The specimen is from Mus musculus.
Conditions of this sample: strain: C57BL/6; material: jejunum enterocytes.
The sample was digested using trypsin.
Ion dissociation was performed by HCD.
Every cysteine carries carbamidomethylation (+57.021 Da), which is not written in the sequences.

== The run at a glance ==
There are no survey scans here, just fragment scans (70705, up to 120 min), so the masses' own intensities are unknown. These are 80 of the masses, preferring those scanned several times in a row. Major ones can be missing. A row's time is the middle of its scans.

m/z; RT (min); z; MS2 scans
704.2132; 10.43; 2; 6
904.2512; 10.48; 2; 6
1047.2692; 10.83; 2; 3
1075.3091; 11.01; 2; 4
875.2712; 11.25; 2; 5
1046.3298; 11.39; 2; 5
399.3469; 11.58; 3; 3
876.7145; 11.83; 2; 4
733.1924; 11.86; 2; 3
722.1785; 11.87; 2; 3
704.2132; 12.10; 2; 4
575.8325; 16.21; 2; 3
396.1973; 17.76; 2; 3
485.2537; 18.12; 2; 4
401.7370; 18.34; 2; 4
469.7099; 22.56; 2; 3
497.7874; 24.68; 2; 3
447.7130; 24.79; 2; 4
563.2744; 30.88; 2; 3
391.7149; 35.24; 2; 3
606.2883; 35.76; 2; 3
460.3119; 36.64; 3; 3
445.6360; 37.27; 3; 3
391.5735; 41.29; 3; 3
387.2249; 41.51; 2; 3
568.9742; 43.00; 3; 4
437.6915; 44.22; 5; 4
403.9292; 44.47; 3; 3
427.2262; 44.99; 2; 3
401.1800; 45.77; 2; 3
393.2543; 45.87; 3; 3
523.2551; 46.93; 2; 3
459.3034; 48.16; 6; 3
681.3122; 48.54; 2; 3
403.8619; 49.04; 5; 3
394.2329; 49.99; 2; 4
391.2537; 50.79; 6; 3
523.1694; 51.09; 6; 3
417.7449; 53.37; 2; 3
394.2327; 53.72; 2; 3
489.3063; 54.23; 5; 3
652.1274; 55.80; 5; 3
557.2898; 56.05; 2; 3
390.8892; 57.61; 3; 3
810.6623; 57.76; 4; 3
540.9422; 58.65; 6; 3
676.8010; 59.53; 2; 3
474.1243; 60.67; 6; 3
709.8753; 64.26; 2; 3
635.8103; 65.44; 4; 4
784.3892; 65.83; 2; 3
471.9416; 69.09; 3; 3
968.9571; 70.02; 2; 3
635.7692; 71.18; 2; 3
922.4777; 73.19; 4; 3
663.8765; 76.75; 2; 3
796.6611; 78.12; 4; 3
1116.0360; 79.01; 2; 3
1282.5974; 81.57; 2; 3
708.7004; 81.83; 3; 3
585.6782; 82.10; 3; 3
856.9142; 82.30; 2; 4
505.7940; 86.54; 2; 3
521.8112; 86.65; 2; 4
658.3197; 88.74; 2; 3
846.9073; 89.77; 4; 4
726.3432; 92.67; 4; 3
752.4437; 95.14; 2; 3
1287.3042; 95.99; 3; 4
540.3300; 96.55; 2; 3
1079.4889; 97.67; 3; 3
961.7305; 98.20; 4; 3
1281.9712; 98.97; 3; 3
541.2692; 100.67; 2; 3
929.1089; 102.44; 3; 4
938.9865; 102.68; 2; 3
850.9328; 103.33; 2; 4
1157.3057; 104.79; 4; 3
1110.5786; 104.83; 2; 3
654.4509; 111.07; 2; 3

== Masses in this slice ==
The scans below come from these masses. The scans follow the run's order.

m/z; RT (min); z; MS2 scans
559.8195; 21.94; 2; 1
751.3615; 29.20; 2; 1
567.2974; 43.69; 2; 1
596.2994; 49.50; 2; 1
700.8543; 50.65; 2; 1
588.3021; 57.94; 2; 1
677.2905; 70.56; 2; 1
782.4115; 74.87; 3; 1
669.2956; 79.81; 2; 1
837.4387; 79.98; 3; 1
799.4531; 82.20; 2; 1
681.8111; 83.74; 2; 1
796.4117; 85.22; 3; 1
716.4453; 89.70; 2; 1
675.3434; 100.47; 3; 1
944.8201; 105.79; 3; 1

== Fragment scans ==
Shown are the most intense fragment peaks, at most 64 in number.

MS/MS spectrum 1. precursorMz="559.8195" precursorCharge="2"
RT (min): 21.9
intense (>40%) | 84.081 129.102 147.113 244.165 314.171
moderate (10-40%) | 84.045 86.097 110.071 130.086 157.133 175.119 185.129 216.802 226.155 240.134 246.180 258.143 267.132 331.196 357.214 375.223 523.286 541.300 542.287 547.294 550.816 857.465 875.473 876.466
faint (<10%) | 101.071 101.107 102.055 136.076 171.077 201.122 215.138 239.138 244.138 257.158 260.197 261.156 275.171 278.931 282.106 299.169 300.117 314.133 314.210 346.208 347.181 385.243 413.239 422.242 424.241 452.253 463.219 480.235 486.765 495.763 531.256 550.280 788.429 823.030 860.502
Best candidate: KFRDQLSPK - secure, 99%
Peak labels: 147.113: y1; 244.165: y2; 331.196: y3; 422.242: y7++; 495.763: y8++; 547.294: b4; 788.429: b6; 875.473: b7; 486.765: b8++; 129.102: y1-H2O; 130.086: y1-NH3; 226.155: y2-H2O; 314.171: y3-NH3; 413.239: y7-H2O++; 857.465: b7-H2O; 101.107: a1; 550.816: parent-H2O++; 84.045: imm Q-NH3; 84.081: imm K-NH3; 86.097: imm L/I; 101.071: imm Q

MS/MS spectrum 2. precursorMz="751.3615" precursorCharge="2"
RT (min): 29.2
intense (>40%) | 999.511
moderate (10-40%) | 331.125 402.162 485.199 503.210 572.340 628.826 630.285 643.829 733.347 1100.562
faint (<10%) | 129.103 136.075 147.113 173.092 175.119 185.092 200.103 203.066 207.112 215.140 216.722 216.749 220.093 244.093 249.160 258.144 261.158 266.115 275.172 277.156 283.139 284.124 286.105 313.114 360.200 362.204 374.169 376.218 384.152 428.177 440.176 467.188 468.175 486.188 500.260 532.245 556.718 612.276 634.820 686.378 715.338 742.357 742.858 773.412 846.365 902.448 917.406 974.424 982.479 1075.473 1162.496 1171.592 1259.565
Best candidate: SDQATPESNPVTQK - secure, 99%
Peak labels: 147.113: y1; 275.172: y2; 376.218: y3; 572.340: y5; 686.378: y6; 773.412: y7; 902.448: y8; 999.511: y9; 500.260: y9++; 1100.562: y10; 1171.592: y11; 203.066: b2; 331.125: b3; 402.162: b4; 503.210: b5; 129.103: y1-H2O; 258.144: y2-NH3; 982.479: y9-NH3; 313.114: b3-H2O; 384.152: b4-H2O; 485.199: b5-H2O; 486.188: b5-NH3; 374.169: a4; 742.357: parent-H2O++; 173.092: int. AT; 200.103: int. QA; 244.093: int. DQ; 428.177: int. PESN; 742.858: parent-H2O++ 13C

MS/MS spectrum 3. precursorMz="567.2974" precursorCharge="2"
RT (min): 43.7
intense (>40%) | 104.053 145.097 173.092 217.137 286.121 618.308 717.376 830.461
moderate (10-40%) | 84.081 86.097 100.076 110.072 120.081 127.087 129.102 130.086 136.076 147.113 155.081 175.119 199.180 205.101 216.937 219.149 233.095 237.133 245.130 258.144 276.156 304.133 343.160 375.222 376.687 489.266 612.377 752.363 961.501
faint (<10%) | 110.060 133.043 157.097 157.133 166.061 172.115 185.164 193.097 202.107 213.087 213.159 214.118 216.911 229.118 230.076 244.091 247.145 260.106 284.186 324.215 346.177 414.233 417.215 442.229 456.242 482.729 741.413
Best candidate: ATMLVENVEK - secure, 99%
Peak labels: 147.113: y1; 276.156: y2; 375.222: y3; 489.266: y4; 618.308: y5; 717.376: y6; 830.461: y7; 961.501: y8; 173.092: b2; 304.133: b3; 417.215: b4; 129.102: y1-H2O; 130.086: y1-NH3; 258.144: y2-H2O; 155.081: b2-H2O; 286.121: b3-H2O; 145.097: a2; 185.164: int. LV-CO; 205.101: int. TM-CO; 213.159: int. LV; 214.118: int. NV; 217.137: int. ML-CO; 229.118: int. VE; 233.095: int. TM; 244.091: int. EN; 245.130: int. ML; 343.160: int. VEN; 346.177: int. TML; 442.229: int. VENV; 456.242: int. LVEN; 84.081: imm K-NH3; 86.097: imm L/I; 104.053: imm M

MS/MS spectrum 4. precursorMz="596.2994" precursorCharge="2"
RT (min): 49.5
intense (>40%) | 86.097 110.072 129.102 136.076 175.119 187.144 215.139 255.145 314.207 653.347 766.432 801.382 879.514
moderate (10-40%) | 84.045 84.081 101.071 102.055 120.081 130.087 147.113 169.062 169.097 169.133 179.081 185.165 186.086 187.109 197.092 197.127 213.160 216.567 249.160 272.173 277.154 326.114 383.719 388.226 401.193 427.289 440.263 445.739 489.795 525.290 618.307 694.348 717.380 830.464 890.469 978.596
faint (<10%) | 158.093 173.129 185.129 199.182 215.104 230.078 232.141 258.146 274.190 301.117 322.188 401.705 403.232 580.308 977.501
Best candidate: [Acetyl]-ATM[Oxidation]LVENVEK - outside chance, 30%
Peak labels: 147.113: y1; 618.307: y5; 717.380: y6; 830.464: y7; 977.501: y8; 215.104: b2; 129.102: y1-H2O; 130.087: y1-NH3; 258.146: y2-H2O; 197.092: b2-H2O; 187.109: a2; 84.045: imm E-H2O; 84.081: imm K-NH3; 86.097: imm L/I; 102.055: imm E

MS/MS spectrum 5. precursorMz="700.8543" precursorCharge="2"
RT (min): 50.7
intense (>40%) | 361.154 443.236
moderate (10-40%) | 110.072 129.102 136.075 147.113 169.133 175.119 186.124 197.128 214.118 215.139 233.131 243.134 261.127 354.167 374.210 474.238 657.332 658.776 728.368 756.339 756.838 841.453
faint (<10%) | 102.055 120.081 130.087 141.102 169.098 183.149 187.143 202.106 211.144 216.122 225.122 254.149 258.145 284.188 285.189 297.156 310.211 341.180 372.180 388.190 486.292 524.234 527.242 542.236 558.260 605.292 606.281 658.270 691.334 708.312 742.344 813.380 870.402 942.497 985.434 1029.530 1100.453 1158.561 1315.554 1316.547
Best candidate: ELESTIAVDPGNR - secure, 99%
Peak labels: 175.119: y1; 443.236: y4; 558.260: y5; 657.332: y6; 728.368: y7; 841.453: y8; 942.497: y9; 1029.530: y10; 1158.561: y11; 243.134: b2; 372.180: b3; 225.122: b2-H2O; 354.167: b3-H2O; 102.055: a1; 215.139: a2
Further peaks fit a co-eluting peptide: NVM[Oxidation]LLPVGSADDGAHSQNEK, 3+, precursor 700.00. Ions: 147.113: y1; 214.118: b2; 361.154: b3; 474.238: b4; 605.292: y5; 742.344: y6; 813.380: y7; 870.402: y8; 985.434: y9; 1100.453: y10; 1315.554: y13

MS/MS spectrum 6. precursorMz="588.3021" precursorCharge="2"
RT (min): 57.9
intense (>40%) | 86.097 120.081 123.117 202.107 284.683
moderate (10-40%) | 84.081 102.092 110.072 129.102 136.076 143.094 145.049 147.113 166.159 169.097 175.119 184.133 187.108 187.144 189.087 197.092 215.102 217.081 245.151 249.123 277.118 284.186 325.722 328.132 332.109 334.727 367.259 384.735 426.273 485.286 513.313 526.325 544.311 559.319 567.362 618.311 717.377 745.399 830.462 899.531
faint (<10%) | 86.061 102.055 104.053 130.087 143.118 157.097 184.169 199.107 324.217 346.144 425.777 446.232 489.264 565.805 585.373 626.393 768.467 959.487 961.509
Against scan 3, this peptide measures about 42.01 Da heavier. The peaks in common include scan 3's y1, y4, y5, y6, y7 and y8. Shifted by that mass: that scan's b2 to 215.102, b3 to 346.144.
Best candidate: [Acetyl]-ATMLVENVEK - favoured, 70%
Peak labels: 147.113: y1; 489.264: y4; 618.311: y5; 717.377: y6; 830.462: y7; 961.509: y8; 215.102: b2; 346.144: b3; 129.102: y1-H2O; 130.087: y1-NH3; 197.092: b2-H2O; 328.132: b3-H2O; 86.061: a1; 187.108: a2; 84.081: imm K-NH3; 86.097: imm L/I; 102.055: imm E; 104.053: imm M

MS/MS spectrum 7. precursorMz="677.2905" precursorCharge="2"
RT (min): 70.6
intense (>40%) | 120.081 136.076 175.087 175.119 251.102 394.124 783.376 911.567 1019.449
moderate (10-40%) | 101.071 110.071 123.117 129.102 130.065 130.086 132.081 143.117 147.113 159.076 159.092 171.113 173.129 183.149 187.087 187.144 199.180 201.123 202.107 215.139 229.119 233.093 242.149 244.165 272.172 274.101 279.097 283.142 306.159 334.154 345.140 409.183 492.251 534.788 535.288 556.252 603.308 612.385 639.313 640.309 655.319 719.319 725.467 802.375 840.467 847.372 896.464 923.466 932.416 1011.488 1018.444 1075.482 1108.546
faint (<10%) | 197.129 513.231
Best candidate: N[Deamidated]YDIQYFSM[Oxidation]R - secure, 98%
Peak labels: 175.119: y1; 409.183: y3; 556.252: y4; 719.319: y5; 847.372: y6; 1075.482: y8; 279.097: b2; 394.124: b3; 655.319: y5-CH4SO; 783.376: y6-CH4SO; 896.464: y7-CH4SO; 1011.488: y8-CH4SO; 251.102: a2; 101.071: imm Q; 120.081: imm F; 136.076: imm Y

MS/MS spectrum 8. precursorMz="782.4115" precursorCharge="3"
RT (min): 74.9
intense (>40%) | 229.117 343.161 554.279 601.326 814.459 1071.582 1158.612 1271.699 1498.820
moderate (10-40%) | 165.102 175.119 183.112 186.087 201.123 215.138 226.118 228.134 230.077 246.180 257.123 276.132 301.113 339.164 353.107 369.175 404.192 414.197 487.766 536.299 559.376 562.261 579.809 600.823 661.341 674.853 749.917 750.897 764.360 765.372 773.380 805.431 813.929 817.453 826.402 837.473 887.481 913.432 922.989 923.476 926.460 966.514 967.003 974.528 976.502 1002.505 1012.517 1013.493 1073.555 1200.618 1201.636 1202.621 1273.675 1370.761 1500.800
Best candidate: LDNASAFQGAVISPHYDSLLVK - secure, 99%
Peak labels: 246.180: y2; 559.376: y5; 837.473: y7; 974.528: y8; 487.766: y8++; 1071.582: y9; 536.299: y9++; 1158.612: y10; 579.809: y10++; 1271.699: y11; 1370.761: y12; 1498.820: y14; 749.917: y14++; 887.481: y16++; 922.989: y17++; 966.514: y18++; 229.117: b2; 343.161: b3; 414.197: b4; 805.431: y15-NH3++; 201.123: a2; 186.087: int. NA; 228.134: int. GAV; 230.077: int. DN; 257.123: int. QGA; 276.132: int. FQ; 301.113: int. DNA; 404.192: int. AFQG

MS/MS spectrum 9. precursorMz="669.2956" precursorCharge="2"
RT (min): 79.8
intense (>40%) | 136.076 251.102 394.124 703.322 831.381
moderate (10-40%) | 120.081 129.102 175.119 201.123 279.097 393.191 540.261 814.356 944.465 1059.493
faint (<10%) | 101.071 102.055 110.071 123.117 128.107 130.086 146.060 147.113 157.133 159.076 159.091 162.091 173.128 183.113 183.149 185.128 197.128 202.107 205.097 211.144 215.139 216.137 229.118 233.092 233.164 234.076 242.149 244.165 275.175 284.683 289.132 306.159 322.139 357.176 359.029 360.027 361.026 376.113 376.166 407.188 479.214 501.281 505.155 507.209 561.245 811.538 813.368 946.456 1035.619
Compared with scan 7, this peptide measures about 15.99 Da lighter. The peaks in common include scan 7's b2, b3 and y1. Moved by the same mass: that scan's y3 to 393.191, y4 to 540.261, y5 to 703.322, y6 to 831.381, y8 to 1059.493.
Best candidate: N[Deamidated]YDIQYFSMR - secure, 99%
Peak labels: 175.119: y1; 306.159: y2; 393.191: y3; 540.261: y4; 703.322: y5; 831.381: y6; 944.465: y7; 1059.493: y8; 279.097: b2; 394.124: b3; 507.209: b4; 289.132: y2-NH3; 376.166: y3-NH3; 813.368: y6-H2O; 814.356: y6-NH3; 407.188: y6-H2O++; 376.113: b3-H2O; 251.102: a2; 479.214: a4; 201.123: int. DI-CO; 229.118: int. DI; 242.149: int. IQ; 357.176: int. DIQ; 101.071: imm Q; 120.081: imm F; 136.076: imm Y

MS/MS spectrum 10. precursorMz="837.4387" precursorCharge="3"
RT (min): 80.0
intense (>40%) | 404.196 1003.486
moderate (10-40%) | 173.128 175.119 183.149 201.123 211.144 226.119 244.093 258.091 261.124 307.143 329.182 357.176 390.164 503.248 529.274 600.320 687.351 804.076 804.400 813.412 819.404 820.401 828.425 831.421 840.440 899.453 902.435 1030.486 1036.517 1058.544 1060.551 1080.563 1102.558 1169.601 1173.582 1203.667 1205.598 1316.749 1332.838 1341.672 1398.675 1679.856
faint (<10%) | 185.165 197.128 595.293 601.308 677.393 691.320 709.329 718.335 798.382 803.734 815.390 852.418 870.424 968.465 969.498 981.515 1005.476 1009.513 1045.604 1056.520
Best candidate: SIQPYEIPLAGPAAVTSQSPVPCK - secure, 99%
Peak labels: 307.143: y2; 404.196: y3; 600.320: y5; 687.351: y6; 902.435: y8; 1003.486: y9; 1102.558: y10; 1173.582: y11; 1341.672: y13; 1679.856: y17; 840.440: y17++; 201.123: b2; 329.182: b3; 718.335: b6; 831.421: b7; 1169.601: b11; 798.382: y7-NH3; 813.412: b7-H2O; 173.128: a2; 183.149: int. IP-CO; 197.128: int. PV; 211.144: int. IP; 226.119: int. QP; 258.091: int. PC; 261.124: int. PY; 390.164: int. PYE; 503.248: int. PYEI

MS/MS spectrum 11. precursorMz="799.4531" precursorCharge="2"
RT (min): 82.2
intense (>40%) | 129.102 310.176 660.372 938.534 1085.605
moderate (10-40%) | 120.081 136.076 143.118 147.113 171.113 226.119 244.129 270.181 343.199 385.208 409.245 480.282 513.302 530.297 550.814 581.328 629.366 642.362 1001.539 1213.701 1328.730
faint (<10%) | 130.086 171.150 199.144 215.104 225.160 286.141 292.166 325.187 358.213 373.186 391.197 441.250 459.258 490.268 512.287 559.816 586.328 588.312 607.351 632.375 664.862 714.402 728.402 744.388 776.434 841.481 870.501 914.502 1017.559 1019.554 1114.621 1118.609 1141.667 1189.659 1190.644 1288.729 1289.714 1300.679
Best candidate: GLVDKFPLFTAVYK - secure, 99%
Peak labels: 147.113: y1; 310.176: y2; 409.245: y3; 480.282: y4; 581.328: y5; 728.402: y6; 841.481: y7; 938.534: y8; 1085.605: y9; 1213.701: y10; 607.351: y10++; 1328.730: y11; 664.862: y11++; 714.402: y12++; 171.113: b2; 270.181: b3; 385.208: b4; 513.302: b5; 660.372: b6; 870.501: b8; 559.816: b10++; 1189.659: b11; 1288.729: b12; 129.102: y1-H2O; 130.086: y1-NH3; 292.166: y2-H2O; 642.362: b6-H2O; 550.814: b10-H2O++; 586.328: b11-H2O++; 143.118: a2; 632.375: a6; 215.104: int. VD; 244.129: int. DK; 343.199: int. VDK; 358.213: int. FPL; 391.197: int. DKF; 459.258: int. PLFT; 490.268: int. VDKF; 530.297: int. PLFTA; 629.366: int. PLFTAV; 120.081: imm F; 136.076: imm Y

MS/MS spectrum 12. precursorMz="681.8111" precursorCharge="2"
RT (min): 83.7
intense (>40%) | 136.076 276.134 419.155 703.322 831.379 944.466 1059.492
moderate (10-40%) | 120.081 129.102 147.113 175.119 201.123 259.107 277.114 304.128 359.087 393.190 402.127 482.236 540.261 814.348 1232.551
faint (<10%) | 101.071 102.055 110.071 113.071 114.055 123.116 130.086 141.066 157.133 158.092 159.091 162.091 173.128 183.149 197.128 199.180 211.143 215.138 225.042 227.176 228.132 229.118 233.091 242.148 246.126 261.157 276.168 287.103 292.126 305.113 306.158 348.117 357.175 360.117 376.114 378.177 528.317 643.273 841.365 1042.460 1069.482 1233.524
Against scan 9, this peptide measures about 25.03 Da heavier. Shared peaks include scan 9's y1, y2, y3, y4, y5, y6, y7 and y8. Shifted by that mass: that scan's b2 to 304.128, b3 to 419.155.
Best candidate: [Delta:H(2)C(2)]-NYDIQYFSMR - favoured, 65%
Peak labels: 175.119: y1; 306.158: y2; 393.190: y3; 540.261: y4; 703.322: y5; 831.379: y6; 944.466: y7; 1059.492: y8; 141.066: b1; 304.128: b2; 419.155: b3; 158.092: y1-NH3; 814.348: y6-NH3; 1042.460: y8-NH3; 287.103: b2-NH3; 402.127: b3-NH3; 643.273: b5-NH3; 113.071: a1; 276.134: a2; 201.123: int. DI-CO; 229.118: int. DI; 242.148: int. IQ; 292.126: int. QY; 357.175: int. DIQ; 101.071: imm Q; 120.081: imm F; 136.076: imm Y

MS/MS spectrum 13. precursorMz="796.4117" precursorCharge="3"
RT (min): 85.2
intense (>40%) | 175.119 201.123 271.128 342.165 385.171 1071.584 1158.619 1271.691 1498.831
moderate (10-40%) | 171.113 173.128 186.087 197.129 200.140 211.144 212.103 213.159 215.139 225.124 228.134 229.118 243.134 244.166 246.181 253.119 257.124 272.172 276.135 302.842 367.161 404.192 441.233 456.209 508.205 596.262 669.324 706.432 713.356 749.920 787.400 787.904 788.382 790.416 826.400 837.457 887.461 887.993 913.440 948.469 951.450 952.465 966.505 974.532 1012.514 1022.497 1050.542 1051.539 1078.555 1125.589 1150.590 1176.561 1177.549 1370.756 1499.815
Compared with scan 8, this peptide measures about 42.00 Da heavier. Shared peaks include that scan's y8, y9, y10, y11, y12, y14, y14++ and y18++. Shifted by that mass: that scan's b3 to 385.171, b4 to 456.209.
Best candidate: [Acetyl]-LDNASAFQGAVISPHYDSLLVK - probable, 85%
Peak labels: 246.181: y2; 837.457: y7; 974.532: y8; 1071.584: y9; 1158.619: y10; 1271.691: y11; 1370.756: y12; 1498.831: y14; 749.920: y14++; 966.505: y18++; 271.128: b2; 385.171: b3; 456.209: b4; 1050.542: y20-NH3++; 253.119: b2-H2O; 367.161: b3-H2O; 596.262: b6-H2O; 243.134: a2; 790.416: parent-H2O+++; 171.113: int. AV; 173.128: int. IS-CO; 186.087: int. NA; 201.123: int. IS; 213.159: int. VI; 228.134: int. GAV; 257.124: int. QGA; 276.135: int. FQ; 404.192: int. AFQG

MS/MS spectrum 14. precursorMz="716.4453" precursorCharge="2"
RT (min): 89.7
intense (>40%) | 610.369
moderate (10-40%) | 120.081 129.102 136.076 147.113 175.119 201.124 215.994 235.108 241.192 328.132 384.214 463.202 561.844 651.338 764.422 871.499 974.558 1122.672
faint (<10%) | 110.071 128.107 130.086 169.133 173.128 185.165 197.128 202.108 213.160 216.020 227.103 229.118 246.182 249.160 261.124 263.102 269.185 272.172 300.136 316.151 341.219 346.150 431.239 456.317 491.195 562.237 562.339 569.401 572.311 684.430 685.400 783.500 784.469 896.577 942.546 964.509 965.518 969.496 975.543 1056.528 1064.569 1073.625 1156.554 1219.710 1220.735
Best candidate: VLPPELVDLPLVK - secure, 99%
Peak labels: 147.113: y1; 246.182: y2; 456.317: y4; 569.401: y5; 684.430: y6; 783.500: y7; 896.577: y8; 1122.672: y10; 561.844: y10++; 1219.710: y11; 610.369: y11++; 213.160: b2; 1073.625: b10; 129.102: y1-H2O; 130.086: y1-NH3; 185.165: a2; 651.338: int. PPELVD

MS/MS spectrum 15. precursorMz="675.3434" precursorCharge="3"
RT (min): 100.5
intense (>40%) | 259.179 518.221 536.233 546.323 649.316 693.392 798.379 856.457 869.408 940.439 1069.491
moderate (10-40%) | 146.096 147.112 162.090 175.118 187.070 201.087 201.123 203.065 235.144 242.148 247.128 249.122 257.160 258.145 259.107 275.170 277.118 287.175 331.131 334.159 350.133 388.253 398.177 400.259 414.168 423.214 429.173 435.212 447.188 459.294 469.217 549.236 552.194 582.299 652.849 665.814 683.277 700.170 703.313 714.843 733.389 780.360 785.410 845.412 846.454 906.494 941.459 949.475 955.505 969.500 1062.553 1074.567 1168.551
Best candidate: [Acetyl]-AFHALSEAAEVYFSAIQK - uncertain, 55%
Peak labels: 147.112: y1; 275.170: y2; 388.253: y3; 459.294: y4; 546.323: y5; 693.392: y6; 856.457: y7; 398.177: b3; 469.217: b4; 582.299: b5; 798.379: b7; 869.408: b8; 435.212: b8++; 940.439: b9; 1069.491: b10; 1168.551: b11; 257.160: y2-H2O; 258.145: y2-NH3; 780.360: b7-H2O; 201.087: int. EA; 201.123: int. LS; 242.148: int. IQ

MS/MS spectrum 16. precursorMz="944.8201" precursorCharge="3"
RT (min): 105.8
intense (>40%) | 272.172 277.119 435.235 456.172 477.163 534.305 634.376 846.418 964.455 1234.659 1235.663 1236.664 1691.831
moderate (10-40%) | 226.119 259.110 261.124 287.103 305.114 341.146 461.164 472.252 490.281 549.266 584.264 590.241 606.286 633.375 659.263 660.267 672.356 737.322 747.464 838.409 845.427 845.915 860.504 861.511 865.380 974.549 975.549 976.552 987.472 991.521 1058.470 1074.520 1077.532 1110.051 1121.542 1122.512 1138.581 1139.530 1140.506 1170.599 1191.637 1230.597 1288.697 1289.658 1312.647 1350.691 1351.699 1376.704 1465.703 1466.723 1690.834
Best candidate: IGEQALQSSTSQILGEILVQMSDTQR - probable, 90%
Peak labels: 606.286: y5; 737.322: y6; 865.380: y7; 964.455: y8; 1077.532: y9; 1376.704: y12; 1230.597: b12

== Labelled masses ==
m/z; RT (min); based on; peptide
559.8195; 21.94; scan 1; KFRDQLSPK
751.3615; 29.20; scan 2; SDQATPESNPVTQK
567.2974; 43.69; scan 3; ATMLVENVEK
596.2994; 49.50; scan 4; [Acetyl]-ATM[Oxidation]LVENVEK (only a guess)
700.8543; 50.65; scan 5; ELESTIAVDPGNR
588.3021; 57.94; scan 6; [Acetyl]-ATMLVENVEK (uncertain)
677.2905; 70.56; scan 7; N[Deamidated]YDIQYFSM[Oxidation]R
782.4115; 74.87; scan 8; LDNASAFQGAVISPHYDSLLVK
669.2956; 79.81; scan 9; N[Deamidated]YDIQYFSMR
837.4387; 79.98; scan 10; SIQPYEIPLAGPAAVTSQSPVPCK
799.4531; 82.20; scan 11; GLVDKFPLFTAVYK
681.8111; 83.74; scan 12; [Delta:H(2)C(2)]-NYDIQYFSMR (uncertain)
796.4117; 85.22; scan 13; [Acetyl]-LDNASAFQGAVISPHYDSLLVK
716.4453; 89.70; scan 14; VLPPELVDLPLVK
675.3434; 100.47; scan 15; [Acetyl]-AFHALSEAAEVYFSAIQK (uncertain)
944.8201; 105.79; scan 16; IGEQALQSSTSQILGEILVQMSDTQR